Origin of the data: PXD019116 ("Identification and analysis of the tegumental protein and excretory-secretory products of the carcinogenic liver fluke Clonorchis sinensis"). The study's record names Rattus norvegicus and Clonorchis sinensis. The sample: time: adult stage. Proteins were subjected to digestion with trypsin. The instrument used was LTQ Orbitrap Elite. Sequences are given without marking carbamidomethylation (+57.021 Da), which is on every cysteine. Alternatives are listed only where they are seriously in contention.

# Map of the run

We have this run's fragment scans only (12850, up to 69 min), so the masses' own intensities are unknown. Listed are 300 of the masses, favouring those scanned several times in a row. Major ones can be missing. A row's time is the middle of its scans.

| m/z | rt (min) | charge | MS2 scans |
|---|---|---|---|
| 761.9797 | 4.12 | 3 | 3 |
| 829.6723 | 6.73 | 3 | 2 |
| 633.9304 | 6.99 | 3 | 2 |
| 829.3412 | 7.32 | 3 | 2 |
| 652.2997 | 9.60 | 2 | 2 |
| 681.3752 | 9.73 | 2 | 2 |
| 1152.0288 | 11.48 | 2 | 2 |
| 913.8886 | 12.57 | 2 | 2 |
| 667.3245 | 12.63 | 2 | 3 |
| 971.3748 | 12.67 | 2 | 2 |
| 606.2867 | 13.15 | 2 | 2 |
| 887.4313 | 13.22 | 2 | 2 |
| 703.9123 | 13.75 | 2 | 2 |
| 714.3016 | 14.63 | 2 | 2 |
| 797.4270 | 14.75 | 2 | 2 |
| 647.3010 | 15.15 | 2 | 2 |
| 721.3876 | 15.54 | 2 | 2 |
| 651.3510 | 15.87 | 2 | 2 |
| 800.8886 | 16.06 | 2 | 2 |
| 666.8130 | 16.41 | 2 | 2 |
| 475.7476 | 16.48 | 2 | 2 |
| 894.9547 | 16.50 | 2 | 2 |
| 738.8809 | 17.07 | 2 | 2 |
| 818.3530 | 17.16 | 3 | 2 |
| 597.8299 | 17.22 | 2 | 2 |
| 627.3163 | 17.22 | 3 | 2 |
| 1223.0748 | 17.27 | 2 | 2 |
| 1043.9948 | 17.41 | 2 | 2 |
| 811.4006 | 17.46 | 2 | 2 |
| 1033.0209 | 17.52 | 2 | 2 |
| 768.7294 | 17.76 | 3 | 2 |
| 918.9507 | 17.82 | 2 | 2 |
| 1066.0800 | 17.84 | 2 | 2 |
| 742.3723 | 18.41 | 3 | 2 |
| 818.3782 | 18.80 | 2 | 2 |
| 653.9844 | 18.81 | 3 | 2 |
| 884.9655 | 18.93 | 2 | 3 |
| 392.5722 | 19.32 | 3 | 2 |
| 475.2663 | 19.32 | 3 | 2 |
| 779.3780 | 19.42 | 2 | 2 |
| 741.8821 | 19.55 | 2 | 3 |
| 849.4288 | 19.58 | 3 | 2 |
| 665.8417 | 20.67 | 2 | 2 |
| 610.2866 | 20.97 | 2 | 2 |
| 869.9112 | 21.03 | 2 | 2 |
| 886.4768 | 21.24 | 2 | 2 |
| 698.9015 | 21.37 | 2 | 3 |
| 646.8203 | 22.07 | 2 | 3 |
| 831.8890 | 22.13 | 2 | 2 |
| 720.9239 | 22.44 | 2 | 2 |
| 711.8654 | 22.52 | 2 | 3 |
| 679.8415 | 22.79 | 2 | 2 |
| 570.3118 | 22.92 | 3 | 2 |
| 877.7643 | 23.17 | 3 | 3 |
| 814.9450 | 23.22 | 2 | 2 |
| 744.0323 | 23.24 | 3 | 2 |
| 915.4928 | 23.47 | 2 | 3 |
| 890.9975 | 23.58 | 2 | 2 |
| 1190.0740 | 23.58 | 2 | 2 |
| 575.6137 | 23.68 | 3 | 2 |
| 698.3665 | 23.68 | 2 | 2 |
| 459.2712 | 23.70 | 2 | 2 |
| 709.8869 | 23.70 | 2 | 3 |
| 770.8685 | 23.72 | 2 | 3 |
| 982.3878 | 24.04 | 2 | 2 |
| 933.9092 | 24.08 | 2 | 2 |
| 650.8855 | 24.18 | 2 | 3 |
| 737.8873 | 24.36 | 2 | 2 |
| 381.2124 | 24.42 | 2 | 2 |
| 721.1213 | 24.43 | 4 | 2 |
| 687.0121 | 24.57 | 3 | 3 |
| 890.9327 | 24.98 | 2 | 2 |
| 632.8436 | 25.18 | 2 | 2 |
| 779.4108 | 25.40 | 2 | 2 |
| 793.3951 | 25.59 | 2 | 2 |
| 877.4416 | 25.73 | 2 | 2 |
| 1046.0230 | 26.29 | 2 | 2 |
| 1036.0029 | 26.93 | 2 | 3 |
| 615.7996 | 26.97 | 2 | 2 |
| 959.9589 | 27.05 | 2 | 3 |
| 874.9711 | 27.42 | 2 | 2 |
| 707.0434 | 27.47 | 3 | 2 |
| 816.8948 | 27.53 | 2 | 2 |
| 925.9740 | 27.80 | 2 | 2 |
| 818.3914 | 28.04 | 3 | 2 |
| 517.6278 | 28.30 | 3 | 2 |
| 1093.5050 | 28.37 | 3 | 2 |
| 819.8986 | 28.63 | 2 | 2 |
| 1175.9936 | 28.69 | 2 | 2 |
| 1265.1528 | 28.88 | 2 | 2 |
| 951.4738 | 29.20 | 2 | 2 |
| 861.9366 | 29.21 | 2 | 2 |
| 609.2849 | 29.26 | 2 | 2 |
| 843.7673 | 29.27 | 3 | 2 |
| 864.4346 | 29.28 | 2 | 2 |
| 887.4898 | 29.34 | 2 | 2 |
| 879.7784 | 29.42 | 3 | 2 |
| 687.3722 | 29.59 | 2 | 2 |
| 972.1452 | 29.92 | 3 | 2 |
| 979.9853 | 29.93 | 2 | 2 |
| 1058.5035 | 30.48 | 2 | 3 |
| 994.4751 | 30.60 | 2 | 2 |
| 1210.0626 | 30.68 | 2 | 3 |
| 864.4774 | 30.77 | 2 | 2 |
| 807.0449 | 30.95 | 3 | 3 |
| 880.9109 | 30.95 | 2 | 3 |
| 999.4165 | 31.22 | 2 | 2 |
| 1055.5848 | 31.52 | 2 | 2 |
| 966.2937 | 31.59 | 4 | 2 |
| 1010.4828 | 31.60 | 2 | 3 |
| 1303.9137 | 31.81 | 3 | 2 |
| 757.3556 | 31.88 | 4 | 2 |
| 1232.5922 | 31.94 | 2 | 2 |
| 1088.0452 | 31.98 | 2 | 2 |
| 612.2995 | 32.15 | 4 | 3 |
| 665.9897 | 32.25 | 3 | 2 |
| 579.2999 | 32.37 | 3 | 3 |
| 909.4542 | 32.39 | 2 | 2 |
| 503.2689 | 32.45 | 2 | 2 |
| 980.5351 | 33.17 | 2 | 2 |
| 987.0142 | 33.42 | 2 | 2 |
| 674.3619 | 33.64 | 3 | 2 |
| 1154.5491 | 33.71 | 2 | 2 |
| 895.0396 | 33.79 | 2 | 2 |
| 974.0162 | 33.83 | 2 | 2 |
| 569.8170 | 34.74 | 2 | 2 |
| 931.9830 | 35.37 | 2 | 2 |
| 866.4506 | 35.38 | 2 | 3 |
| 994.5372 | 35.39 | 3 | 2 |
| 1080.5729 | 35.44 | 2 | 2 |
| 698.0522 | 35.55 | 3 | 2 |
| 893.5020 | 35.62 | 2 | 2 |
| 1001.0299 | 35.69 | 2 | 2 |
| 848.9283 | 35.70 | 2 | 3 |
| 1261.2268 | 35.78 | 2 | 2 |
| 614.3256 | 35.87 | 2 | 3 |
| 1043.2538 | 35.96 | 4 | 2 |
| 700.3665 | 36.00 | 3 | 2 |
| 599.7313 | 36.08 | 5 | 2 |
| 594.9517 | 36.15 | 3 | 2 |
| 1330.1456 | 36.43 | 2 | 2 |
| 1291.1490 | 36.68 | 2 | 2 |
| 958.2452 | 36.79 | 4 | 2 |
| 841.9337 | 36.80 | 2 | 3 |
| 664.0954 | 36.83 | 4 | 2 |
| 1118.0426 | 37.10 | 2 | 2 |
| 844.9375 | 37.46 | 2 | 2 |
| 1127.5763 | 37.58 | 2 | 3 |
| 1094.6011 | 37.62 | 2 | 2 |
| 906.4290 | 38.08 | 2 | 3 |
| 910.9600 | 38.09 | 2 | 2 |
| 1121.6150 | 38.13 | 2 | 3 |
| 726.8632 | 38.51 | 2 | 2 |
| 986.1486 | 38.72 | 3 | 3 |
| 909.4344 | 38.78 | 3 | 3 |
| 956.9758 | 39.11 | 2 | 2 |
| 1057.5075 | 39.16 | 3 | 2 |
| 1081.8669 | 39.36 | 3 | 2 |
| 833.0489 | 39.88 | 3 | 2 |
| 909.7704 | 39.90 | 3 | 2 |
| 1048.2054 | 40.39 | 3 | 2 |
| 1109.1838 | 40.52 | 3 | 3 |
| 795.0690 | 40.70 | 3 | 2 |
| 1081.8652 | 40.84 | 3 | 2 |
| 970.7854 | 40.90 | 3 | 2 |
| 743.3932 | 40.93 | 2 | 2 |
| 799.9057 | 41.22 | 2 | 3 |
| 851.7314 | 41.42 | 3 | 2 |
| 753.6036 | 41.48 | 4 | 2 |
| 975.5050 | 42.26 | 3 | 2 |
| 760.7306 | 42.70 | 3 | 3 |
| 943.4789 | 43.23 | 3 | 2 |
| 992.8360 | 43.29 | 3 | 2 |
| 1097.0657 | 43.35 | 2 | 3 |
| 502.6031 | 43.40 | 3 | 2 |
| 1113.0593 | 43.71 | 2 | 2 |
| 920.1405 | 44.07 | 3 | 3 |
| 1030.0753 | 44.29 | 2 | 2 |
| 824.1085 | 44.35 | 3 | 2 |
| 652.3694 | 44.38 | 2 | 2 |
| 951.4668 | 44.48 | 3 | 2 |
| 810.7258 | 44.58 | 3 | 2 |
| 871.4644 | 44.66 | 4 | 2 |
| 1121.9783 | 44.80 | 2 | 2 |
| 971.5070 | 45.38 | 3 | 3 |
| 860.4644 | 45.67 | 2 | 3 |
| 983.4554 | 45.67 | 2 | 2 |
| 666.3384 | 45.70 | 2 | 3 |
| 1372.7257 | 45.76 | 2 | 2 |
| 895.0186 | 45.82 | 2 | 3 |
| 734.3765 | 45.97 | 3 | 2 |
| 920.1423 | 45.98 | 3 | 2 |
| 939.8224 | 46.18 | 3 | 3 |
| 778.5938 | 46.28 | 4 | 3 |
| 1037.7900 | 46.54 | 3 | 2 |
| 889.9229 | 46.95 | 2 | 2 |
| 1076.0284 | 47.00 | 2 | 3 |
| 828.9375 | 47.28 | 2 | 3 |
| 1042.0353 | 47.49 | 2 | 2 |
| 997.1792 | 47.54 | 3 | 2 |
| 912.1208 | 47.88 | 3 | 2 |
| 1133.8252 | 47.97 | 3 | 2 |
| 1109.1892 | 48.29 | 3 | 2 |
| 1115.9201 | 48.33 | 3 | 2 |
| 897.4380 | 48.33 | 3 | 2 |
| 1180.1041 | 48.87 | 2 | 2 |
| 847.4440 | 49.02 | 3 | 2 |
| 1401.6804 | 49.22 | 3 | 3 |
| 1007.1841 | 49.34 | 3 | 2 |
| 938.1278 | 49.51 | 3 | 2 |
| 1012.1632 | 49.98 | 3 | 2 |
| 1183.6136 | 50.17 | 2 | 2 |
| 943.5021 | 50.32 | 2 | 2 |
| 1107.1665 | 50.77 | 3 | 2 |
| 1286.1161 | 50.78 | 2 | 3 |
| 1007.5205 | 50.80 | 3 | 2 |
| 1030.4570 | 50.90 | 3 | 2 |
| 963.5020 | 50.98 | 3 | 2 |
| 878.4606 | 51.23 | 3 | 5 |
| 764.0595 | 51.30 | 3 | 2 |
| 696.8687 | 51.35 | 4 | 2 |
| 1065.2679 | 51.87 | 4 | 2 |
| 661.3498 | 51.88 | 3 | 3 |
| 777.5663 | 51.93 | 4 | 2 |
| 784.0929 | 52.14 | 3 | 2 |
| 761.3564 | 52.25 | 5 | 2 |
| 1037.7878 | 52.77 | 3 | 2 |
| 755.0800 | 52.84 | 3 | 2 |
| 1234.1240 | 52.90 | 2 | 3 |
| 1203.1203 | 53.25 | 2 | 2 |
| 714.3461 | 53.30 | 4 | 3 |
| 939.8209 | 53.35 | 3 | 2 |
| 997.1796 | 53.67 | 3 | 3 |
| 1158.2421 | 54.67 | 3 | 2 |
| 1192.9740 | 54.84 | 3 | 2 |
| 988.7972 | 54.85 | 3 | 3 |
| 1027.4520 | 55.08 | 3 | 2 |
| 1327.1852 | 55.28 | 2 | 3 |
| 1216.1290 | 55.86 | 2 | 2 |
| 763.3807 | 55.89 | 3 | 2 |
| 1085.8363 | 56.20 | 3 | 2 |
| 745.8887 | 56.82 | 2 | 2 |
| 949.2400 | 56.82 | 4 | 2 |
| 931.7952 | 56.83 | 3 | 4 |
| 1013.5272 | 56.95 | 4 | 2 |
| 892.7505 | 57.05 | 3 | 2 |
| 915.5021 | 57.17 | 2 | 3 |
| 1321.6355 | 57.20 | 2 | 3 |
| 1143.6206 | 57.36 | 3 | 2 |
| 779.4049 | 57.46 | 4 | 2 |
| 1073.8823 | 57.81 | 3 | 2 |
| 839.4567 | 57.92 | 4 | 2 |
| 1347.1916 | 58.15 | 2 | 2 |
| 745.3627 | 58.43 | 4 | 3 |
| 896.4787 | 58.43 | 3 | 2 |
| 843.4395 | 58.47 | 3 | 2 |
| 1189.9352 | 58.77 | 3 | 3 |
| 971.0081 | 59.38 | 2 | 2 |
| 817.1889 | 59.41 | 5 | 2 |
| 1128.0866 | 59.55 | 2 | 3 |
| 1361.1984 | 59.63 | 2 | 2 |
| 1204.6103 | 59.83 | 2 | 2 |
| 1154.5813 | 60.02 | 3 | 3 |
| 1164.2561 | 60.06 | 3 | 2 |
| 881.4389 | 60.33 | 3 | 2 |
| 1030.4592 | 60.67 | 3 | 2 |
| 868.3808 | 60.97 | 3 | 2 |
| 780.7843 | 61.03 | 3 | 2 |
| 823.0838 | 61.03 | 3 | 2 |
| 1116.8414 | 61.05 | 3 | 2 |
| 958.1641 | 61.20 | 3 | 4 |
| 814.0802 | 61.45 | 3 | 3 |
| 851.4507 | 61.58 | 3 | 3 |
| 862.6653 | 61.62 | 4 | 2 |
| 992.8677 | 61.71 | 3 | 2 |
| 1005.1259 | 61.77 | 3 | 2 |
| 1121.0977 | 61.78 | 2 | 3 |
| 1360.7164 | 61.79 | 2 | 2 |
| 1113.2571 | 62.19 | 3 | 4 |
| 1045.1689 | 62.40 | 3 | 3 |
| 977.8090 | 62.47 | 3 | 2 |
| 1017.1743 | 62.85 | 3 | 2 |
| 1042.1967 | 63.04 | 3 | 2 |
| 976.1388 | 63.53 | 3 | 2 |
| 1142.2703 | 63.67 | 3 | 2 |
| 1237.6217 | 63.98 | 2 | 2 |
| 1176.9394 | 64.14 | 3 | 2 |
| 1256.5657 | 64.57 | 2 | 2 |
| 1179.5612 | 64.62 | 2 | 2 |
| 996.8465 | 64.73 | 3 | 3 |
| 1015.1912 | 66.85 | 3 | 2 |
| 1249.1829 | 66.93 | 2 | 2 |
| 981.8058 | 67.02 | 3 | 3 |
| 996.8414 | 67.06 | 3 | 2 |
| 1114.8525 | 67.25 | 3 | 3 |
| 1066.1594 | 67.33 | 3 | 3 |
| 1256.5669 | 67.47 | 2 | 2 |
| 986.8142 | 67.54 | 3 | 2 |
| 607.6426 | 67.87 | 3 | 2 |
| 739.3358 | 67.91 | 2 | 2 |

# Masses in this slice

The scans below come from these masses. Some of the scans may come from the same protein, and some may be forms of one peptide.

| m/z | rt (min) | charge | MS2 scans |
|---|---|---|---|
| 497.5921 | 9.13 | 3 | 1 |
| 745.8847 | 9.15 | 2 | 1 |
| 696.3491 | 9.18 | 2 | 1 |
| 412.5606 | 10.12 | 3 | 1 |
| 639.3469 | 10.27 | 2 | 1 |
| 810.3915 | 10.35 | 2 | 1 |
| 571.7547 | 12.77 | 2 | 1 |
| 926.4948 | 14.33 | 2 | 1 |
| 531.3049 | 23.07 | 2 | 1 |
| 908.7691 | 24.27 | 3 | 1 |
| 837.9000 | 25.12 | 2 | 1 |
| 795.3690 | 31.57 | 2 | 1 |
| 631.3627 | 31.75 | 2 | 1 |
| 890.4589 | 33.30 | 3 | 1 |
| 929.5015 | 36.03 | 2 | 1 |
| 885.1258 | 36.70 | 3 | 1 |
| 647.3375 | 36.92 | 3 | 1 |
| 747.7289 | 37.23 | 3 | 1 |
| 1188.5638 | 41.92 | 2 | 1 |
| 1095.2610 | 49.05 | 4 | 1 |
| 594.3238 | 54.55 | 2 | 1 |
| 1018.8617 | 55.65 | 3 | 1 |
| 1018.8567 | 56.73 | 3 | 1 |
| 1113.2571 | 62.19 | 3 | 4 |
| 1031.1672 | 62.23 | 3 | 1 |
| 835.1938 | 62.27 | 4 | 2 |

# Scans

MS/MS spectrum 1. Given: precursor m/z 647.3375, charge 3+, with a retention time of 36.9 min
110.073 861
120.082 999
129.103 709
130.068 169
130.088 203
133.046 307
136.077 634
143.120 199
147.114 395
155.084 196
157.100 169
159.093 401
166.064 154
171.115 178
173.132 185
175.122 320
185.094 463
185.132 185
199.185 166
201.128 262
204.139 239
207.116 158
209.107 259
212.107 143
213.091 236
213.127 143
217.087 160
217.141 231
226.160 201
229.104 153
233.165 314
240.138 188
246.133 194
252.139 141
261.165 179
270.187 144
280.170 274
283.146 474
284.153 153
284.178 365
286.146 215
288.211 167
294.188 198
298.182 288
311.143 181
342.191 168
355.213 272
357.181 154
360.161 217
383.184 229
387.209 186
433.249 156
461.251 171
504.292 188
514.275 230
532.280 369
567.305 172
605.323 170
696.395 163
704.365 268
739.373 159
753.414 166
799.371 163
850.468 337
Ion assignments:
147.114	y1+ +K
284.178	y2+ +H
355.213	y3+ +A
696.395	y6+ +PML
753.414	y7+ +G
850.468	y8+ +P
185.094	b2+ +PS
298.182	b3+ +I
461.251	b4+ +Y
532.280	b5+ +A
129.103	y1-H2O+
130.088	y1-NH3+
280.170	b3-H2O+
514.275	b5-H2O+
157.100	a2+
270.187	a3+
433.249	a4+
357.181	int(AIGD)
567.305	int(PGPMLA)
110.073	immonium H
133.046	immonium C(cam)
136.077	immonium Y
Sequence: PSIYAIGDCIPGPMLAHK, 90%

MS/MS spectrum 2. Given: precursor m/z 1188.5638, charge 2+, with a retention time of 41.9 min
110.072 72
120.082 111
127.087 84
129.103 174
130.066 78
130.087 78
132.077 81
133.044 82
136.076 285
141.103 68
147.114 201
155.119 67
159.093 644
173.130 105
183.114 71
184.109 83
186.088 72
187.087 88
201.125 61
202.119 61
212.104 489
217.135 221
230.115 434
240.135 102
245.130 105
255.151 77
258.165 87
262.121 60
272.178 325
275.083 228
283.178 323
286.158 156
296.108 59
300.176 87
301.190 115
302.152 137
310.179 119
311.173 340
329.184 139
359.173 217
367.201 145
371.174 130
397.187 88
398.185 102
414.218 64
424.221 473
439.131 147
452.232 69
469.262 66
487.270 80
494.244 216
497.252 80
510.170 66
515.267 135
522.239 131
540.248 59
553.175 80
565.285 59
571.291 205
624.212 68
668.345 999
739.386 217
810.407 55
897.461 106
Ion assignments:
147.114	y1+ +K
310.179	y2+ +Y
367.201	y3+ +G
424.221	y4+ +G
571.291	y5+ +F
668.345	y6+ +P
739.386	y7+ +A
897.461	y9+ +SA
230.115	b3+ +AGT
329.184	b4+ +V
515.267	b5+ +W
129.103	y1-H2O+
130.087	y1-NH3+
212.104	b3-H2O+
311.173	b4-H2O+
497.252	b5-H2O+
202.119	a3+
301.190	a4+
487.270	a5+
173.130	int(TV-CO)
183.114	int(TV-H2O)
201.125	int(TV)
217.135	int(PF-CO)
240.135	int(AAP)
245.130	int(PF)
262.121	int(FGG)
275.083	int(NC)
286.158	int(VW)
302.152	int(PFG)
359.173	int(PFGG)
414.218	int(WIN)
439.131	int(CYD)
510.170	int(CYDA)
522.239	int(PFGGY)
553.175	int(NCYD)
120.082	immonium F
133.044	immonium C(cam)
136.076	immonium Y
159.093	immonium W
Sequence: AGTVWINCYDALDSAAPFGGYK, 99%

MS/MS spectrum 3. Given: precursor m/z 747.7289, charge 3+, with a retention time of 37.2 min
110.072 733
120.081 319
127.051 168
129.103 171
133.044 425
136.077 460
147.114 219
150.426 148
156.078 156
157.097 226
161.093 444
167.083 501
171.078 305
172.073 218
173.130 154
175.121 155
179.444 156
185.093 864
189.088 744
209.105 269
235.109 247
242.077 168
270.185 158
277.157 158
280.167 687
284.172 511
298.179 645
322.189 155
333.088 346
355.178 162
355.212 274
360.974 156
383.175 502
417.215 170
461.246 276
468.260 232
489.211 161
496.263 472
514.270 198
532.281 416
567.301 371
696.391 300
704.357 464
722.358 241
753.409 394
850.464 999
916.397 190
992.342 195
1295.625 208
Compared with scan 1, the neutral mass is about 301.17 Da heavier. The peaks in common include scan 1's y1+, y2+, y3+, y6+, y7+ and y8+.
Ion assignments:
147.114	y1+ +K
284.172	y2+ +H
355.212	y3+ +A
696.391	y6+ +PML
753.409	y7+ +G
850.464	y8+ +P
1295.625	y12+
189.088	b2+ +TS
129.103	y1-H2O+
417.215	y8-NH3++
171.078	b2-H2O+
161.093	a2+
280.167	int(SIP-H2O)
298.179	int(SIP)
322.189	int(LAH)
333.088	int(GDC)
383.175	int(PGPM)
496.263	int(PGPML)
532.281	int(PSIYA)
567.301	int(PGPMLA)
110.072	immonium H
133.044	immonium C(cam)
136.077	immonium Y
Sequence: TSIPSIYAIGDCIPGPMLAHK, 90%

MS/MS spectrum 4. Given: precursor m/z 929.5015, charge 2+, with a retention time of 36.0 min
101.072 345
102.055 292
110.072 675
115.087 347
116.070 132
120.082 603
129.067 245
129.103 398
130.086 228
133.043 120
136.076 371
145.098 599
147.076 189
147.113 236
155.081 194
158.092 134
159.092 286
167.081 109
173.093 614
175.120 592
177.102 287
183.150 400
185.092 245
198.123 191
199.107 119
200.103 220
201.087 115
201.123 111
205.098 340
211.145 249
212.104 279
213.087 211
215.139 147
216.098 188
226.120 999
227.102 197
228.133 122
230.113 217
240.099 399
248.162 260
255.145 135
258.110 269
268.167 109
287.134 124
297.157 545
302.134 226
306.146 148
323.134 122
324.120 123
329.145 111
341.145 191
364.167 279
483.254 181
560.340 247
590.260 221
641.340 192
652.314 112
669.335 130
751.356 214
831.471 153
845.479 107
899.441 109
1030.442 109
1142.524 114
Ion assignments:
147.113	y1+ +K
248.162	y2+ +T
560.340	y5+ +AQL
845.479	y7+ +WV
173.093	b2+ +TA
302.134	b3+ +E
899.441	b9+
129.103	y1-H2O+
130.086	y1-NH3+
155.081	b2-H2O+
145.098	a2+
101.072	immonium Q
102.055	immonium E
159.092	immonium W
Sequence: TAEQTPLSANWVAQLTK, 90%

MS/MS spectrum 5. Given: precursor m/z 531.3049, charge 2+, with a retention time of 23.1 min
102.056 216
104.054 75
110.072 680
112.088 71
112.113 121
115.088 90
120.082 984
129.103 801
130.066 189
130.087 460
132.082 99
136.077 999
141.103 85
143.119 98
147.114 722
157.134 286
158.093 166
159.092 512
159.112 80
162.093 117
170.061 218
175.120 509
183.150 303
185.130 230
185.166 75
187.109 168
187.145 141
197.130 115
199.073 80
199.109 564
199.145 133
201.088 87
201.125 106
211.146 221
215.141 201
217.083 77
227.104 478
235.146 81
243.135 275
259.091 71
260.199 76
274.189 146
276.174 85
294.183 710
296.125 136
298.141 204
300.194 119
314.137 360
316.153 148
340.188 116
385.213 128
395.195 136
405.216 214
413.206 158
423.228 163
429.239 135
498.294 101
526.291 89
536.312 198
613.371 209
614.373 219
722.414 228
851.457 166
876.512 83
Ion assignments:
147.114	y1+ +K
294.183	y2+ +F
423.228	y3+ +E
536.312	y4+ +L
722.414	y6+ +SV
851.457	y7+ +E
211.146	b2+ +LP
340.188	b3+ +E
526.291	b5+ +SV
129.103	y1-H2O+
130.087	y1-NH3+
276.174	y2-H2O+
405.216	y3-H2O+
183.150	a2+
498.294	a5+
296.125	int(PES-H2O)
298.141	int(ESV-H2O)
300.194	int(SVL)
314.137	int(PES)
316.153	int(ESV)
413.206	int(PESV)
429.239	int(ESVL)
102.056	immonium E
120.082	immonium F
Sequence: LPESVLEFK, 99%

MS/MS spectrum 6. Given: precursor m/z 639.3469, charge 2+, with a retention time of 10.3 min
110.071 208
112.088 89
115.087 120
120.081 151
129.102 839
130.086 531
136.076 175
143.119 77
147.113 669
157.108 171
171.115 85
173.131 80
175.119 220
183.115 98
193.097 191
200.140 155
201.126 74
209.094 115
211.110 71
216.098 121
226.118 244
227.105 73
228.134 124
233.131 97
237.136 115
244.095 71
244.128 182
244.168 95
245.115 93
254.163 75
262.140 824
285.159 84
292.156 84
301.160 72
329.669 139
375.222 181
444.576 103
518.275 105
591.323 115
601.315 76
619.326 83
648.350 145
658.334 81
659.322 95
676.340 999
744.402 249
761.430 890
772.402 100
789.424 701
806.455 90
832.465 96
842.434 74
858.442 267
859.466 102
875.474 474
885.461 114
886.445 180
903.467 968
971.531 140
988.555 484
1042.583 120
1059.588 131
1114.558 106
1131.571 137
Ion assignments:
147.113	y1+ +K
262.140	y2+ +D
375.222	y3+ +L
254.163	b2+ +RP
518.275	b4+ +YT
619.326	b5+ +T
676.340	b6+ +G
789.424	b7+ +L
903.467	b8+ +N
1131.571	b10+ +LD
129.102	y1-H2O+
130.086	y1-NH3+
244.128	y2-H2O+
245.115	y2-NH3+
237.136	b2-NH3+
601.315	b5-H2O+
301.160	b5-H2O++
658.334	b6-H2O+
659.322	b6-NH3+
329.669	b6-H2O++
772.402	b7-NH3+
885.461	b8-H2O+
886.445	b8-NH3+
1114.558	b10-NH3+
591.323	a5+
648.350	a6+
761.430	a7+
875.474	a8+
143.119	int(GL-CO)
171.115	int(GL)
200.140	int(LN-CO)
228.134	int(LN)
112.088	immonium R-NH3
136.076	immonium Y
Sequence: RPYTTGLNLDK, 99%

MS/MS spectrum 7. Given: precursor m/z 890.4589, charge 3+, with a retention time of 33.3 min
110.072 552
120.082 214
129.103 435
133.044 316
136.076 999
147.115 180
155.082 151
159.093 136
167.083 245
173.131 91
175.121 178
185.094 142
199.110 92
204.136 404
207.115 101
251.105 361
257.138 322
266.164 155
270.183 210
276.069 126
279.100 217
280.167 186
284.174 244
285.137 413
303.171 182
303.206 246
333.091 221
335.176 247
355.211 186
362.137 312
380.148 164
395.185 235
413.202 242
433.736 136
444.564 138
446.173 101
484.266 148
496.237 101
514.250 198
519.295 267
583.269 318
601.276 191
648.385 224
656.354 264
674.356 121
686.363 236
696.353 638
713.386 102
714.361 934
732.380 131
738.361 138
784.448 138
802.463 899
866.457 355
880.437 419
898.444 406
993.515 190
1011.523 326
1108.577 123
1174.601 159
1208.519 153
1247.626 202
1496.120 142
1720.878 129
Relative to scan 3, the neutral mass is about 428.19 Da heavier. Shared peaks include that scan's y1+, y2+ and y3+.
Ion assignments:
147.115	y1+ +K
284.174	y2+ +H
355.211	y3+ +A
866.457	y8+
433.736	y8++
285.137	b2+ +HF
413.202	b3+ +Q
514.250	b4+ +T
601.276	b5+ +S
714.361	b6+ +I
898.444	b8+ +PS
1011.523	b9+ +I
1174.601	b10+ +Y
129.103	y1-H2O+
266.164	y2-H2O+
648.385	y6-CH4SO+
802.463	y8-CH4SO+
1247.626	y12-CH4SO+
395.185	b3-H2O+
496.237	b4-H2O+
583.269	b5-H2O+
696.353	b6-H2O+
880.437	b8-H2O+
993.515	b9-H2O+
257.138	a2+
686.363	a6+
155.082	int(PG)
167.083	int(PS-H2O)
185.094	int(PS)
276.069	int(DC)
333.091	int(GDC)
446.173	int(IGDC)
110.072	immonium H
120.082	immonium F
133.044	immonium C(cam)
136.076	immonium Y
Sequence: HFQTSIPSIYAIGDCIPGPM(ox)LAHK, 80%; or HFQTSIPSIYAIGDCIP(ox)GPMLAHK, 10%
Positional isomers that this scan does not fully resolve.

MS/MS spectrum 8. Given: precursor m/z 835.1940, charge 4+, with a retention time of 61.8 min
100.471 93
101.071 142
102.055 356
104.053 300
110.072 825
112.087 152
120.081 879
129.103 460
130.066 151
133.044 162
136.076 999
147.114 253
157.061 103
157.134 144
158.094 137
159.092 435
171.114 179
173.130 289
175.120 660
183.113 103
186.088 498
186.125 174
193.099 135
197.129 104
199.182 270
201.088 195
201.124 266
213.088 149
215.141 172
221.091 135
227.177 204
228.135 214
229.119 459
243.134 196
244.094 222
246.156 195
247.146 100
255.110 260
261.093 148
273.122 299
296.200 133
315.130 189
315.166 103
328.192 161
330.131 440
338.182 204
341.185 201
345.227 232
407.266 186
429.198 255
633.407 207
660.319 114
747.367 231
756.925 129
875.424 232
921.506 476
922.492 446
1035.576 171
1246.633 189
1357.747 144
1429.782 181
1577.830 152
Ion assignments:
175.120	y1+ +R
246.156	y2+ +A
345.227	y3+ +V
660.319	y6+ +AED
747.367	y7+ +S
875.424	y9+ +GA
227.177	b2+ +IL
633.407	b6+
158.094	y1-NH3+
328.192	y3-NH3+
199.182	a2+
315.130	int(NEA)
102.055	immonium E
104.053	immonium M
110.072	immonium H
112.087	immonium R-NH3
136.076	immonium Y
Sequence: ILGVHLLGPSAGELINEAALAMEYGASAEDVAR, 90%

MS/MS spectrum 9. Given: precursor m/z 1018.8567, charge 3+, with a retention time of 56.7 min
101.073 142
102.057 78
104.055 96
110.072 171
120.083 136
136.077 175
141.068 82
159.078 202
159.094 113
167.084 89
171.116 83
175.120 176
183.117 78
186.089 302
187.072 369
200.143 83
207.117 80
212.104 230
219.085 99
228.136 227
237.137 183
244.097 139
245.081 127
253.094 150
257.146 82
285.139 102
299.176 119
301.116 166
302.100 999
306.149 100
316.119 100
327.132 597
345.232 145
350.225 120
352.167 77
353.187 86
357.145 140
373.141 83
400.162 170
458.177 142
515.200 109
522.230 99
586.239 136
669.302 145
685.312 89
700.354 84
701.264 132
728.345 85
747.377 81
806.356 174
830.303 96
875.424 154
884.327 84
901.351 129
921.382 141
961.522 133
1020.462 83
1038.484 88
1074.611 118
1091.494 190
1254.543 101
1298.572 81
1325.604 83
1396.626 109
Compared with scan 8, this peptide measures about 283.20 Da lighter. Recurring here: that scan's y1+, y3+, y7+ and y9+.
Ion assignments:
175.120	y1+ +R
345.232	y3+ +VA
747.377	y7+
875.424	y9+ +GA
1038.484	y10+ +Y
1298.572	y12+ +ME
685.312	y13++ +A
237.137	b2+ +VH
350.225	b3+ +L
961.522	b10+
1074.611	b11+ +L
1020.462	y10-H2O+
102.057	immonium E
104.055	immonium M
110.072	immonium H
136.077	immonium Y
Sequence: VHLLGPSAGELINEAALAMEYGASAEDVAR, 90%

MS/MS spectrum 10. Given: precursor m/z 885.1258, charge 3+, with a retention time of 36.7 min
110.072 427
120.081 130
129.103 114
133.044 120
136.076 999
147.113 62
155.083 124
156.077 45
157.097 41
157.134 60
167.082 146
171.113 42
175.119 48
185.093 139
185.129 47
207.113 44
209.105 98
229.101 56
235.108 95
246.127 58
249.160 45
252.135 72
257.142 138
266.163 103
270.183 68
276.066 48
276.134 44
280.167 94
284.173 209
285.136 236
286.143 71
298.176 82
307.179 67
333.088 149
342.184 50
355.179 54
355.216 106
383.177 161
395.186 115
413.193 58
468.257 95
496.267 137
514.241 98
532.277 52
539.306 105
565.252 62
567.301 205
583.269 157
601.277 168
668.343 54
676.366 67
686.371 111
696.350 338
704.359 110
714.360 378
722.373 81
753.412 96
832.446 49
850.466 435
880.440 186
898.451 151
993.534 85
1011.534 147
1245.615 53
Against scan 3, this peptide measures about 412.19 Da heavier. The peaks in common include that scan's y1+, y2+, y3+, y7+ and y8+. Shifted by that mass: scan 3's b2+ to 601.277 (b5+ here).
Ion assignments:
147.113	y1+ +K
284.173	y2+ +H
355.216	y3+ +A
753.412	y7+
850.466	y8+ +P
285.136	b2+ +HF
413.193	b3+ +Q
514.241	b4+ +T
601.277	b5+ +S
714.360	b6+ +I
898.451	b8+ +PS
1011.534	b9+ +I
129.103	y1-H2O+
266.163	y2-H2O+
395.186	b3-H2O+
583.269	b5-H2O+
696.350	b6-H2O+
880.440	b8-H2O+
993.534	b9-H2O+
257.142	a2+
155.083	int(PG)
157.097	int(PS-CO)
157.134	int(AI-CO)
167.082	int(PS-H2O)
171.113	int(IG)
185.093	int(PS)
185.129	int(AI)
207.113	int(YA-CO)
209.105	int(AH)
229.101	int(PM)
235.108	int(YA)
252.135	int(PGP)
276.066	int(DC)
276.134	int(FQ)
280.167	int(SIP-H2O)
286.143	int(IGD)
298.176	int(SIP)
333.088	int(GDC)
342.184	int(PML)
383.177	int(PGPM)
532.277	int(PSIYA)
567.301	int(PGPMLA)
110.072	immonium H
120.081	immonium F
133.044	immonium C(cam)
136.076	immonium Y
Sequence: HFQTSIPSIYAIGDCIPGPMLAHK, 99%

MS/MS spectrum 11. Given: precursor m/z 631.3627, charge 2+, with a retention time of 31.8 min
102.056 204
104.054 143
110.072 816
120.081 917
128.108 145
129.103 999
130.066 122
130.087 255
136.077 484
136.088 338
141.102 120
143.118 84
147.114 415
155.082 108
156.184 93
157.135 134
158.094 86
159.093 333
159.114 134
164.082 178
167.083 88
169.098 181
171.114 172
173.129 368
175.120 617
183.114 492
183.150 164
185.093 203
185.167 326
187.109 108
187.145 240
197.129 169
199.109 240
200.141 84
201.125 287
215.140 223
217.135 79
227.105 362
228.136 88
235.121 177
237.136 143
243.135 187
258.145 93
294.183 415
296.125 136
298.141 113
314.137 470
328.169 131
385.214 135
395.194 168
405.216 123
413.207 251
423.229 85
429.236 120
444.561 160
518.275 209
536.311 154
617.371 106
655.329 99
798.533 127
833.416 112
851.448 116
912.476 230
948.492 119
Relative to scan 5, the neutral mass is about 200.12 Da heavier. Shared peaks include scan 5's y1+, y2+, y3+, y4+ and y7+.
Ion assignments:
147.114	y1+ +K
294.183	y2+ +F
423.229	y3+ +E
536.311	y4+ +L
851.448	y7+ +ESV
201.125	b2+ +VT
129.103	y1-H2O+
130.087	y1-NH3+
405.216	y3-H2O+
617.371	y5-H2O+
183.114	b2-H2O+
173.129	a2+
296.125	int(PES-H2O)
314.137	int(PES)
413.207	int(PESV)
429.236	int(ESVL)
102.056	immonium E
120.081	immonium F
Sequence: VTLPESVLEFK, 99%

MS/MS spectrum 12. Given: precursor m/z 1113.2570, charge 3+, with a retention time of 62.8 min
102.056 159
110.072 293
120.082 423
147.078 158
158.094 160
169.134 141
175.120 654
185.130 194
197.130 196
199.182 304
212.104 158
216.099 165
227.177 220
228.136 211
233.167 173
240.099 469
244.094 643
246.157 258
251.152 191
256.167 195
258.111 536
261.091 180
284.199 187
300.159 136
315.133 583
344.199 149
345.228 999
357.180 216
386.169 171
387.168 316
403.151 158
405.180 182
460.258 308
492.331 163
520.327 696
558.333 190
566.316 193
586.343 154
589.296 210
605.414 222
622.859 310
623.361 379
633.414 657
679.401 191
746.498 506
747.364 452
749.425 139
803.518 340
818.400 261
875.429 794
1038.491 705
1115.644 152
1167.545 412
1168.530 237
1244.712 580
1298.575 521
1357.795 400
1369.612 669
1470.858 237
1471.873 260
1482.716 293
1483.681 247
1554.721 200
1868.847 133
The same neutral mass as scan 8, in a different charge state. Shared peaks include that scan's b2+, b6+, y1+, y2+, y3+, y7+ and y9+.
Ion assignments:
175.120	y1+ +R
246.157	y2+ +A
345.228	y3+ +V
460.258	y4+ +D
589.296	y5+ +E
747.364	y7+ +SA
818.400	y8+ +A
875.429	y9+ +G
1038.491	y10+ +Y
1167.545	y11+ +E
1298.575	y12+ +M
1369.612	y13+ +A
1482.716	y14+ +L
227.177	b2+ +IL
284.199	b3+ +G
520.327	b5+ +VH
633.414	b6+ +L
746.498	b7+ +L
803.518	b8+ +G
558.333	b12++
1244.712	b13+ +E
622.859	b13++
1357.795	b14+ +L
679.401	b14++
1470.858	b15+ +I
158.094	y1-NH3+
199.182	a2+
492.331	a5+
605.414	a6+
185.130	int(AL)
216.099	int(SAG)
228.136	int(IN)
240.099	int(AGE-H2O)
244.094	int(NE)
251.152	int(HL)
256.167	int(AAL)
258.111	int(AGE)
261.091	int(ME)
300.159	int(GEL)
315.133	int(NEA)
357.180	int(INE)
386.169	int(NEAA)
403.151	int(SAED)
102.056	immonium E
110.072	immonium H
623.361	b13++ isotope
1471.873	b15+ isotope
Sequence: ILGVHLLGPSAGELINEAALAMEYGASAEDVAR, 99%

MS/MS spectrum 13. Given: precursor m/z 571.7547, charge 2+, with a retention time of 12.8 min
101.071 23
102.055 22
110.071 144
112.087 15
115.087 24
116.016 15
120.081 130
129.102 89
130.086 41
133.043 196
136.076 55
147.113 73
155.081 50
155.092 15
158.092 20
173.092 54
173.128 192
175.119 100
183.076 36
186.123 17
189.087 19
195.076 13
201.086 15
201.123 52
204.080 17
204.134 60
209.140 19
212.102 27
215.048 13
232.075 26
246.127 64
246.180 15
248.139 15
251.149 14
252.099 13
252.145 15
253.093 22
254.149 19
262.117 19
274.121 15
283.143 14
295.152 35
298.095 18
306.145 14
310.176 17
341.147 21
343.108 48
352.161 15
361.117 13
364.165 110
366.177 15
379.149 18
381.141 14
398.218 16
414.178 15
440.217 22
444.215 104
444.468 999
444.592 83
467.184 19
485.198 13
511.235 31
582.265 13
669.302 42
Ion assignments:
147.113	y1+ +K
204.134	y2+ +G
364.165	y3+ +C
511.235	y4+ +F
582.265	y5+ +A
669.302	y6+ +S
201.086	b2+ +EA
361.117	b3+ +C
129.102	y1-H2O+
130.086	y1-NH3+
186.123	y2-H2O+
183.076	b2-H2O+
343.108	b3-H2O+
102.055	a1+
173.092	a2+
120.081	immonium F
133.043	immonium C(cam)
Sequence: EACLSAFCGK, 99%

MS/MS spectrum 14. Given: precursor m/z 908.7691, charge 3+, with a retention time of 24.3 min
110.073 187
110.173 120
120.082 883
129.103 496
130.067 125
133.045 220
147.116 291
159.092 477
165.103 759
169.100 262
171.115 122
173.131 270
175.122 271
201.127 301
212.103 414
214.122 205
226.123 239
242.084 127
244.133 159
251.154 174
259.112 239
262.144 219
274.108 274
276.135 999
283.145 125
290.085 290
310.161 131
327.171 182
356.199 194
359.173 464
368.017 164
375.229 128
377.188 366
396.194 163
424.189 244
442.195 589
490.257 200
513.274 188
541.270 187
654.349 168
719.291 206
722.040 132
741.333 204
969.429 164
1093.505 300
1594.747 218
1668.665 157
Ion assignments:
147.116	y1+ +K
262.144	y2+ +D
375.229	y3+ +I
490.257	y4+ +D
1093.505	y10+
741.333	y13++ +CEV
1594.747	y14+ +I
276.135	b2+ +FQ
377.188	b3+ +T
129.103	y1-H2O+
244.133	y2-H2O+
259.112	b2-NH3+
359.173	b3-H2O+
274.108	int(TGD)
283.145	int(NPA)
327.171	int(PATG)
541.270	int(PATGDV)
120.082	immonium F
133.045	immonium C(cam)
Sequence: FQTVNPATGDVICEVSSGDKEDIDK, 90%

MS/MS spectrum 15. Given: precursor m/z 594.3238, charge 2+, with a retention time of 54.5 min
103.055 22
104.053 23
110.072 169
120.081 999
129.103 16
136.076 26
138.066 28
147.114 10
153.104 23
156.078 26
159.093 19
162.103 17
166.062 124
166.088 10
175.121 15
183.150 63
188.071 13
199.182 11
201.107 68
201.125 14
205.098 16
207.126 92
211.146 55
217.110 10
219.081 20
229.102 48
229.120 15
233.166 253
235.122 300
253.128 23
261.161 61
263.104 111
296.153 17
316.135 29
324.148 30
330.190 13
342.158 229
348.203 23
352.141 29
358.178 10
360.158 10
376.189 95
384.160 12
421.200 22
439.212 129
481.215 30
Ion assignments:
205.098	y1+ +W
342.158	y2+ +H
439.212	y3+ +P
261.161	b2+ +FL
376.189	b3+ +D
324.148	y2-H2O+
421.200	y3-H2O+
358.178	b3-H2O+
233.166	a2+
183.150	int(LP-CO)
201.125	int(LD-CO)
207.126	int(PH-CO)
211.146	int(LP)
229.120	int(LD)
235.122	int(PH)
263.104	int(DF)
348.203	int(LPH)
110.072	immonium H
120.081	immonium F
159.093	immonium W
Sequence: FLDFILPHW, 55%

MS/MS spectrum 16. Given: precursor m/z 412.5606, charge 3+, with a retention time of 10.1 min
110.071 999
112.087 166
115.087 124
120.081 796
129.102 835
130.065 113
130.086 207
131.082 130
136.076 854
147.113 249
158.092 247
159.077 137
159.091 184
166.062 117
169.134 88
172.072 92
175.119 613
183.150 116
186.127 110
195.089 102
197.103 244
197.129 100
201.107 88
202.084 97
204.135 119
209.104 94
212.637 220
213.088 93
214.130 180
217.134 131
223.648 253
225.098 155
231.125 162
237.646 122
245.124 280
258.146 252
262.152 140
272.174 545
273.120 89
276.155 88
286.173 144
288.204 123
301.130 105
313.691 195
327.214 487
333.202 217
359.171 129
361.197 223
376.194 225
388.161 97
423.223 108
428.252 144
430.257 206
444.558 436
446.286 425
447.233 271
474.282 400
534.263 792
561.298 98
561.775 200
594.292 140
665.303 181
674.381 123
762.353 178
Ion assignments:
175.119	y1+ +R
262.152	y2+ +S
376.194	y3+ +N
447.233	y4+ +A
534.263	y5+ +S
665.303	y6+ +M
762.353	y7+ +P
561.775	y10++ +GRF
327.214	b3+ +IGR
474.282	b4+ +F
237.646	b4++
286.173	b5++ +P
158.092	y1-NH3+
245.124	y2-NH3+
359.171	y3-NH3+
446.286	a4+
273.120	int(SAN)
361.197	int(GRF)
112.087	immonium R-NH3
120.081	immonium F
Sequence: IGRFPMSANSR, 90%

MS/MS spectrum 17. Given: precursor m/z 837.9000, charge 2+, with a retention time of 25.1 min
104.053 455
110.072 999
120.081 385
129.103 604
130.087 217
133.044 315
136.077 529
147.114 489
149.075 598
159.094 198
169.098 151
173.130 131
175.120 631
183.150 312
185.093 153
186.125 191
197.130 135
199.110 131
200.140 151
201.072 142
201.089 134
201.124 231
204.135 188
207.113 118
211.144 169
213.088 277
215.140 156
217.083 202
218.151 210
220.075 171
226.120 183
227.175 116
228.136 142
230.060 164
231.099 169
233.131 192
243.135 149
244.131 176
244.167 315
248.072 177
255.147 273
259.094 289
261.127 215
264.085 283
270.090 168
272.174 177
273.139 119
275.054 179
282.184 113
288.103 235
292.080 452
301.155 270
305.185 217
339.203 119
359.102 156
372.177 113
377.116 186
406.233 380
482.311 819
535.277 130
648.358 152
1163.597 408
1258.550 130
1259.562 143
Ion assignments:
147.114	y1+ +K
218.151	y2+ +A
305.185	y3+ +S
406.233	y4+ +T
535.277	y5+ +E
648.358	y6+ +L
292.080	b2+ +MC
129.103	y1-H2O+
130.087	y1-NH3+
200.140	y2-H2O+
201.124	y2-NH3+
264.085	a2+
226.120	int(GVS-H2O)
244.131	int(GVS)
359.102	int(CSE-H2O)
377.116	int(CSE)
104.053	immonium M
133.044	immonium C(cam)
136.077	immonium Y
Sequence: MCSEYGVSLLETSAK, 99%

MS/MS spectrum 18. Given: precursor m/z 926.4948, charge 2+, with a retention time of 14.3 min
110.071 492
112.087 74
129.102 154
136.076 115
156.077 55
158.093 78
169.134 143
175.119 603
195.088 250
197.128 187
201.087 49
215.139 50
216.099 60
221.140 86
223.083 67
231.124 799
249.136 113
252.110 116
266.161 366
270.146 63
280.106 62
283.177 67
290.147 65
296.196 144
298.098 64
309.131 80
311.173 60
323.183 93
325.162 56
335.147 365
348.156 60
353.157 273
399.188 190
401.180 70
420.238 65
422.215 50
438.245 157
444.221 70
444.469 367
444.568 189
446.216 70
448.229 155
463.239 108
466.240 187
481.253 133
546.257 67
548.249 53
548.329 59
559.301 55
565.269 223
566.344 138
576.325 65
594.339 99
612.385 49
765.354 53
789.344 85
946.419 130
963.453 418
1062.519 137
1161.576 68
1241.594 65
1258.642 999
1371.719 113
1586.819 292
Ion assignments:
175.119	y1+ +R
290.147	y2+ +D
565.269	y4+ +FQ
765.354	y6+ +AE
963.453	y8+ +PT
1062.519	y9+ +V
1258.642	y11+ +PV
1371.719	y12+ +I
1586.819	y15+ +GGT
266.161	b2+ +KH
323.183	b3+ +G
481.253	b5+ +GT
594.339	b6+ +I
158.093	y1-NH3+
401.180	y3-NH3+
548.249	y4-NH3+
946.419	y8-NH3+
249.136	b2-NH3+
463.239	b5-H2O+
576.325	b6-H2O+
566.344	a6+
169.134	int(PV-CO)
195.088	int(HG)
197.128	int(PV)
201.087	int(AE)
215.139	int(TI)
216.099	int(GGT)
252.110	int(HGG)
270.146	int(PTA)
296.196	int(PVV)
348.156	int(AEF)
353.157	int(HGGT)
399.188	int(PTAE)
546.257	int(PTAEF)
110.071	immonium H
112.087	immonium R-NH3
Sequence: KHGGTIPVVPTAEFQDR, 99%

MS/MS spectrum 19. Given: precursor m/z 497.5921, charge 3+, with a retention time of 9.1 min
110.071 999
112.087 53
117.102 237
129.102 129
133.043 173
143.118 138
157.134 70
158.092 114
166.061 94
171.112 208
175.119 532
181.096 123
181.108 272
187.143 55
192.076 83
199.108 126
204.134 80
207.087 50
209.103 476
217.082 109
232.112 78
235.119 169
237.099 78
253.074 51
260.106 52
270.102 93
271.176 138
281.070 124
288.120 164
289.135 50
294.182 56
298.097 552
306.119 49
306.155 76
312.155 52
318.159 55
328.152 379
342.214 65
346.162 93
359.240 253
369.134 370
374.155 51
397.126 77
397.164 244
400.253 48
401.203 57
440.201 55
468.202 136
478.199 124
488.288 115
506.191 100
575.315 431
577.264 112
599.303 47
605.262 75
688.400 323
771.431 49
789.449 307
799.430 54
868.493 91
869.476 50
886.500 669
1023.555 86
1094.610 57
Ion assignments:
175.119	y1+ +R
359.240	y3+ +AL
488.288	y4+ +E
575.315	y5+ +S
688.400	y6+ +L
789.449	y7+ +T
886.500	y8+ +P
1023.555	y9+ +H
260.106	b2+ +VC
397.164	b3+ +H
468.202	b4+ +A
605.262	b5+ +H
158.092	y1-NH3+
271.176	y2-NH3+
342.214	y3-NH3+
771.431	y7-H2O+
868.493	y8-H2O+
869.476	y8-NH3+
232.112	a2+
577.264	a5+
171.112	int(PT-CO)
181.096	int(PT-H2O)
181.108	int(HA-CO)
199.108	int(PT)
209.103	int(HA)
217.082	int(SE)
235.119	int(HP)
270.102	int(CH-CO)
288.120	int(SEA)
298.097	int(CH)
306.155	int(AHP)
346.162	int(HAH)
369.134	int(CHA)
401.203	int(LSEA)
506.191	int(CHAH)
599.303	int(PTLSEA)
110.071	immonium H
112.087	immonium R-NH3
133.043	immonium C(cam)
Sequence: VCHAHPTLSEALR, 99%

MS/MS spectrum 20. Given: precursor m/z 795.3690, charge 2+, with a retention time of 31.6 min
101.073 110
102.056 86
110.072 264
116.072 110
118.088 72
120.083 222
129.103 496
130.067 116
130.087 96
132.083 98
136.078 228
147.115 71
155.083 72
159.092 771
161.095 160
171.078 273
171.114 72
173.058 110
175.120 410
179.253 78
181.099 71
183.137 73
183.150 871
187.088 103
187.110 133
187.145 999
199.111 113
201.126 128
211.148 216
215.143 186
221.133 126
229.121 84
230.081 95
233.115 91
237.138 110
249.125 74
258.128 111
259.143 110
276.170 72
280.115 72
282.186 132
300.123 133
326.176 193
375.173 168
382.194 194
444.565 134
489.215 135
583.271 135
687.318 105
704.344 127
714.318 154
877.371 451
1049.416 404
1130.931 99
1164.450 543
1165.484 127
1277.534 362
Ion assignments:
175.120	y1+ +R
276.170	y2+ +T
583.271	y4+ +CF
714.318	y5+ +M
877.371	y6+ +Y
1049.416	y8+ +GD
1164.450	y9+ +D
1277.534	y10+ +L
215.143	b2+ +TI
259.143	y2-NH3+
187.145	a2+
120.083	immonium F
136.078	immonium Y
Sequence: TIPLDGDYMCFTR at M+1, 99%

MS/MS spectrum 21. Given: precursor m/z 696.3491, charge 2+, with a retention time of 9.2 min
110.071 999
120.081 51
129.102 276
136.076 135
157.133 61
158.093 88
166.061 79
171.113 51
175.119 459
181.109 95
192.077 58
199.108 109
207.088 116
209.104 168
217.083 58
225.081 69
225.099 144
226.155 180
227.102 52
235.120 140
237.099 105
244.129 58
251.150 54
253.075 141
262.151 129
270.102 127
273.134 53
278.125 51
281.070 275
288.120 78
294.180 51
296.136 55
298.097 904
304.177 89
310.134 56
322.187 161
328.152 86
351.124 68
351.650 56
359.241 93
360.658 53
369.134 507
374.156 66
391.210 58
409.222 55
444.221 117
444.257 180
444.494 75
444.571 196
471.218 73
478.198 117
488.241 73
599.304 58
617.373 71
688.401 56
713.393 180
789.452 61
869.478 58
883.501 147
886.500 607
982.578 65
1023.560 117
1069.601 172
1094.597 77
Compared with scan 19, this peptide measures about 99.07 Da lighter. Shared peaks include scan 19's y1+, y3+, y6+, y7+, y8+ and y9+. Shifted by that mass: that scan's b3+ to 298.097 (b2+ here), b4+ to 369.134 (b3+ here).
Ion assignments:
175.119	y1+ +R
359.241	y3+ +AL
688.401	y6+ +LSE
789.452	y7+ +T
886.500	y8+ +P
1023.560	y9+ +H
1094.597	y10+ +A
298.097	b2+ +CH
369.134	b3+ +A
158.093	y1-NH3+
869.478	y8-NH3+
351.124	b3-H2O+
270.102	a2+
171.113	int(PT-CO)
181.109	int(HA-CO)
199.108	int(PT)
209.104	int(HA)
217.083	int(SE)
235.120	int(HP)
288.120	int(SEA)
599.304	int(PTLSEA)
110.071	immonium H
Sequence: CHAHPTLSEALR, 99%

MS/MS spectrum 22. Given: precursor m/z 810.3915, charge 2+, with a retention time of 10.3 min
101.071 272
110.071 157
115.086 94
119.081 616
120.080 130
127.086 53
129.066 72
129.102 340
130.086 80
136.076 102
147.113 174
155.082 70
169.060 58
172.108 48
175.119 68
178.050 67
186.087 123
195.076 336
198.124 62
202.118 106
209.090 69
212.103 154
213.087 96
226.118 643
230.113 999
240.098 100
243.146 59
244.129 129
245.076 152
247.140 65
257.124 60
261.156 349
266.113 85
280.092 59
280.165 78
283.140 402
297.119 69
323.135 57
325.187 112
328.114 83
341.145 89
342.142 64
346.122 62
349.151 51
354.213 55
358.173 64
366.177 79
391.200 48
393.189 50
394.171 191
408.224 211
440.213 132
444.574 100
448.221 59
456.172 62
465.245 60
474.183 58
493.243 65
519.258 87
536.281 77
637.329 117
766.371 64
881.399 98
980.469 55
Ion assignments:
147.113	y1+ +K
261.156	y2+ +N
408.224	y3+ +F
536.281	y4+ +Q
637.329	y5+ +T
766.371	y6+ +E
881.399	y7+ +D
980.469	y8+ +V
230.113	b2+ +TQ
358.173	b3+ +Q
129.102	y1-H2O+
130.086	y1-NH3+
243.146	y2-H2O+
244.129	y2-NH3+
391.200	y3-NH3+
519.258	y4-NH3+
212.103	b2-H2O+
213.087	b2-NH3+
341.145	b3-NH3+
202.118	a2+
283.140	int(QGP)
325.187	int(PQV)
328.114	int(DET-H2O)
346.122	int(DET)
440.213	int(PQVD)
474.183	int(DETQ)
101.071	immonium Q
120.080	immonium F
Sequence: TQQGPQVDETQFNK, 99%

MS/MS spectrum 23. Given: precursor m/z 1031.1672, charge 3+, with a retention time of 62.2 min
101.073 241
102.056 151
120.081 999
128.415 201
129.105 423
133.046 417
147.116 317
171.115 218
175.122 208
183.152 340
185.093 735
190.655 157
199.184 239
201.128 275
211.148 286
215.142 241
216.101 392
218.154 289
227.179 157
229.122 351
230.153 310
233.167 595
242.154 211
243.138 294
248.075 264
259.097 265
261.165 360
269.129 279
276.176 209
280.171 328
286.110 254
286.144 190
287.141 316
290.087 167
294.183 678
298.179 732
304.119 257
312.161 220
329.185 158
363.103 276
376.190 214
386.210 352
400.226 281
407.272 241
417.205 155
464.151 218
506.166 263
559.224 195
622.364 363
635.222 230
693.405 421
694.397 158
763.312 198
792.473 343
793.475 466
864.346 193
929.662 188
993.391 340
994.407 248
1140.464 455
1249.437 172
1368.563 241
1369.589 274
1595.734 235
Ion assignments:
147.116	y1+ +K
294.183	y2+ +F
407.272	y3+ +I
622.364	y5+ +SQ
693.405	y6+ +A
792.473	y7+ +V
230.153	b2+ +TK
864.346	b7+
993.391	b8+ +E
1140.464	b9+ +F
1368.563	b11+ +ID
129.105	y1-H2O+
276.176	y2-H2O+
269.129	int(ASQ-H2O)
286.110	int(SDT-H2O)
287.141	int(ASQ)
304.119	int(SDT)
329.185	int(SQI)
363.103	int(CSD)
376.190	int(FID)
386.210	int(VASQ)
400.226	int(ASQI)
417.205	int(SDTI)
464.151	int(CSDT)
101.073	immonium Q
102.056	immonium E
120.081	immonium F
133.046	immonium C(cam)
Sequence: TKESCEEEFIDLLECSDTIVASQIFK, 90%

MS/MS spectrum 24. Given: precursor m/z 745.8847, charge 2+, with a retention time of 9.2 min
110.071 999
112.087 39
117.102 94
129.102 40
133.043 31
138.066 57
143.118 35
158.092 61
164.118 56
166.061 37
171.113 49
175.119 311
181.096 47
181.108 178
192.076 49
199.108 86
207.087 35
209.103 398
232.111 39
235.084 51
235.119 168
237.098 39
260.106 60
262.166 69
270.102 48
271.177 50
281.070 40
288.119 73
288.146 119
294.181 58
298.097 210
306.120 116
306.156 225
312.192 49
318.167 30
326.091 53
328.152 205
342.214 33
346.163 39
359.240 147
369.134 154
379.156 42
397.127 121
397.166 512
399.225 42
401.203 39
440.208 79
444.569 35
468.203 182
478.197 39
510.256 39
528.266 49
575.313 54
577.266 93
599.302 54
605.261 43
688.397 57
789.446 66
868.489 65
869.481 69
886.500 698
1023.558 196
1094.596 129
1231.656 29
Same neutral mass as scan 19, at another charge and at about the same time. Recurring here: scan 19's b5+, y1+, y3+, y5+, y6+, y7+, y8+ and y9+.
Ion assignments:
175.119	y1+ +R
359.240	y3+ +AL
575.313	y5+ +SE
688.397	y6+ +L
789.446	y7+ +T
886.500	y8+ +P
1023.558	y9+ +H
1094.596	y10+ +A
1231.656	y11+ +H
260.106	b2+ +VC
397.166	b3+ +H
468.203	b4+ +A
605.261	b5+ +H
158.092	y1-NH3+
271.177	y2-NH3+
342.214	y3-NH3+
868.489	y8-H2O+
379.156	b3-H2O+
232.111	a2+
440.208	a4+
577.266	a5+
171.113	int(PT-CO)
181.096	int(PT-H2O)
181.108	int(HA-CO)
199.108	int(PT)
209.103	int(HA)
235.119	int(HP)
270.102	int(CH-CO)
288.119	int(SEA)
294.181	int(PTL-H2O)
298.097	int(CH)
306.156	int(AHP)
312.192	int(PTL)
346.163	int(HAH)
369.134	int(CHA)
399.225	int(PTLS)
401.203	int(LSEA)
528.266	int(PTLSE)
599.302	int(PTLSEA)
110.071	immonium H
112.087	immonium R-NH3
133.043	immonium C(cam)
Sequence: VCHAHPTLSEALR, 99%

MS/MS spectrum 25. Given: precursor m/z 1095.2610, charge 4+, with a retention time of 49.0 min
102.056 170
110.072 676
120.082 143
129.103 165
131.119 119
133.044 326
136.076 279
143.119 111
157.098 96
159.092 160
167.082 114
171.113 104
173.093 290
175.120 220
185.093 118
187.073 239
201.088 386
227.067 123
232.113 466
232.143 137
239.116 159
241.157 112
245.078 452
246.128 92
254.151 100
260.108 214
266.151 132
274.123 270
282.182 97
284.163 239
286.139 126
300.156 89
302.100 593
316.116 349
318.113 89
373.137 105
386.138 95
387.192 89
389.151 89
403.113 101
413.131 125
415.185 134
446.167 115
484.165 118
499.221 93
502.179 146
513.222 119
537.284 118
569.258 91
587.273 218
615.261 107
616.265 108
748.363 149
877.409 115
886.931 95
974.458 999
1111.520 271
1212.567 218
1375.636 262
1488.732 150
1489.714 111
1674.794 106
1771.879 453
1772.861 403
Ion assignments:
175.120	y1+ +R
232.143	y2+ +G
748.363	y6+
877.409	y7+ +E
974.458	y8+ +P
569.258	y9++ +Y
245.078	b2+ +ED
227.067	b2-H2O+
413.131	b4-H2O+
102.056	a1+
266.151	int(VPS-H2O)
284.163	int(VPS)
286.139	int(VEG)
300.156	int(EGI)
302.100	int(DEG)
318.113	int(EGM)
389.151	int(CVE)
415.185	int(DEGI)
110.072	immonium H
133.044	immonium C(cam)
136.076	immonium Y
159.092	immonium W
Sequence: EDEGILCVEGMKGGAVHM(ox)DYNCVPSVIYTYPECAWVGR, 30%; or EDEGILCVEGM(ox)KGGAVHMDYNCVPSVIYTYPECAWVGR, 30%
Positional isomers that this scan does not fully resolve.

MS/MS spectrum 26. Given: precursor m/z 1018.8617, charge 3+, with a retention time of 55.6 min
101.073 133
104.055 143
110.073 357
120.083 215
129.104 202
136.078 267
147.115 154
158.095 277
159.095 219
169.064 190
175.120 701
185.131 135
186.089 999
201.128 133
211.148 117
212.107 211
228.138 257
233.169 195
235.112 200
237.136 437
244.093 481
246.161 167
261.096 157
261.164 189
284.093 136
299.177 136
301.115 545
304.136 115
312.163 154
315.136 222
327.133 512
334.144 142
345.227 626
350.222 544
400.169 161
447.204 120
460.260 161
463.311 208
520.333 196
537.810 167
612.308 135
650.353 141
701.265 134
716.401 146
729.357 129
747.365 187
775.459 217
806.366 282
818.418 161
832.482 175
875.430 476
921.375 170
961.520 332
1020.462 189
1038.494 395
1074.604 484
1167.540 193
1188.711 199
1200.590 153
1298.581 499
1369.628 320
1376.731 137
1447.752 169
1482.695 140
Same precursor as scan 9. Shared peaks include scan 9's b10+, b11+, y1+, y3+, y7+, y9+, y10+ and y12+.
Ion assignments:
175.120	y1+ +R
246.161	y2+ +A
345.227	y3+ +V
460.260	y4+ +D
747.365	y7+ +SAE
818.418	y8+ +A
875.430	y9+ +G
1038.494	y10+ +Y
1167.540	y11+ +E
1298.581	y12+ +M
1369.628	y13+ +A
1482.695	y14+ +L
237.136	b2+ +VH
350.222	b3+ +L
463.311	b4+ +L
520.333	b5+ +G
775.459	b8+ +PSA
832.482	b9+ +G
961.520	b10+ +E
1074.604	b11+ +L
537.810	b11++
158.095	y1-NH3+
729.357	y7-H2O+
1020.462	y10-H2O+
185.131	int(AL)
228.138	int(IN)
244.093	int(NE)
315.136	int(NEA)
104.055	immonium M
110.073	immonium H
136.078	immonium Y
Sequence: VHLLGPSAGELINEAALAMEYGASAEDVAR, 99%

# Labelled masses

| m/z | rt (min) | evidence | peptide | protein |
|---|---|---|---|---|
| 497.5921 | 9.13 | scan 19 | VCHAHPTLSEALR | dihydrolipoyl dehydrogenase (H2KSW9) |
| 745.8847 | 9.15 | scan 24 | VCHAHPTLSEALR | dihydrolipoyl dehydrogenase (H2KSW9) |
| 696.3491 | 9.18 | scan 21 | CHAHPTLSEALR | dihydrolipoyl dehydrogenase (H2KSW9) |
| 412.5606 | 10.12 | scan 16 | IGRFPMSANSR | dihydrolipoyl dehydrogenase (H2KSW9) |
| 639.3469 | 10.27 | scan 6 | RPYTTGLNLDK | dihydrolipoyl dehydrogenase (H2KSW9) |
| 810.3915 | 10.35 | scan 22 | TQQGPQVDETQFNK | Aldehyde dehydrogenase, mitochondrial (A0A8T1LUY3) |
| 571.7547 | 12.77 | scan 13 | EACLSAFCGK | dihydrolipoyl dehydrogenase (H2KSW9) |
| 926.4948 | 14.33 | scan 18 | KHGGTIPVVPTAEFQDR | Glud1 |
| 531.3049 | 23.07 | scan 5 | LPESVLEFK | Radixin (G7YXL1) |
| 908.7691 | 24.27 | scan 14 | FQTVNPATGDVICEVSSGDKEDIDK | Aldehyde dehydrogenase, mitochondrial (A0A8T1LUY3) |
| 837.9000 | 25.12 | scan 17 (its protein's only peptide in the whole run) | MCSEYGVSLLETSAK | Ras-related protein Rab-13 (A0A419QC47) (rests on one peptide) |
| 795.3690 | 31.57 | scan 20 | TIPLDGDYMCFTR at M+1 | Aldehyde dehydrogenase, mitochondrial (A0A8T1LUY3) |
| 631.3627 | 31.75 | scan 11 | VTLPESVLEFK | Radixin (G7YXL1) |
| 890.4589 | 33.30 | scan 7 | HFQTSIPSIYAIGDCIPGPM(ox)LAHK (site uncertain) | dihydrolipoyl dehydrogenase (H2KSW9) |
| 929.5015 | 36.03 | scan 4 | TAEQTPLSANWVAQLTK | Aldehyde dehydrogenase, mitochondrial (A0A8T1LUY3) |
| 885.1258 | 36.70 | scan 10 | HFQTSIPSIYAIGDCIPGPMLAHK | dihydrolipoyl dehydrogenase (H2KSW9) |
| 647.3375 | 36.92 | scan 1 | PSIYAIGDCIPGPMLAHK | dihydrolipoyl dehydrogenase (H2KSW9) |
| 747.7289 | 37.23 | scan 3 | TSIPSIYAIGDCIPGPMLAHK | dihydrolipoyl dehydrogenase (H2KSW9) |
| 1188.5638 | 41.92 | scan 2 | AGTVWINCYDALDSAAPFGGYK | Aldehyde dehydrogenase, mitochondrial (A0A8T1LUY3) |
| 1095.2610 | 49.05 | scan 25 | EDEGILCVEGMKGGAVHM(ox)DYNCVPSVIYTYPECAWVGR (only a guess) | dihydrolipoyl dehydrogenase (H2KSW9), if the peptide is right |
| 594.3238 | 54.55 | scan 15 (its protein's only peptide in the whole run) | FLDFILPHW (uncertain) | Mitochondrial carnitine/acylcarnitine carrier protein (A0A8T1MJ93), if the peptide is right (rests on one peptide) |
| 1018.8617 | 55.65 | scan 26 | VHLLGPSAGELINEAALAMEYGASAEDVAR | dihydrolipoyl dehydrogenase (H2KSW9) |
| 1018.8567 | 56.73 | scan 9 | VHLLGPSAGELINEAALAMEYGASAEDVAR | dihydrolipoyl dehydrogenase (H2KSW9) |
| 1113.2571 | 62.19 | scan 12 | ILGVHLLGPSAGELINEAALAMEYGASAEDVAR | dihydrolipoyl dehydrogenase (H2KSW9) |
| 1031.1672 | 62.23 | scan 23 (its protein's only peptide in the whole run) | TKESCEEEFIDLLECSDTIVASQIFK | Cytochrome b-c1 complex subunit 6, mitochondrial (A0A8T1M4P9) (rests on one peptide) |
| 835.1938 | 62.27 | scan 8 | ILGVHLLGPSAGELINEAALAMEYGASAEDVAR | dihydrolipoyl dehydrogenase (H2KSW9) |

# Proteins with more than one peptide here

- Scans 1, 3, 6, 7, 8, 9, 10, 12, 13, 16, 19, 21, 24 and 26: 10 peptides of dihydrolipoyl dehydrogenase (CLF_110627, H2KSW9). These scans cover residues 77-87, 103-126, 179-189 and 211-266 of its 271 residues. Scan 25 may belong here too.
- Scans 2, 4, 14, 20 and 22: 5 peptides of Aldehyde dehydrogenase, mitochondrial (CSKR_101260, A0A8T1LUY3). These scans cover residues 70-94, 176-188, 226-242, 372-385 and 481-502 of its 533 residues.
- Scans 5 and 11: 2 peptides of Radixin (CLF_113081, G7YXL1). These scans cover residues 45-55 of its 173 residues.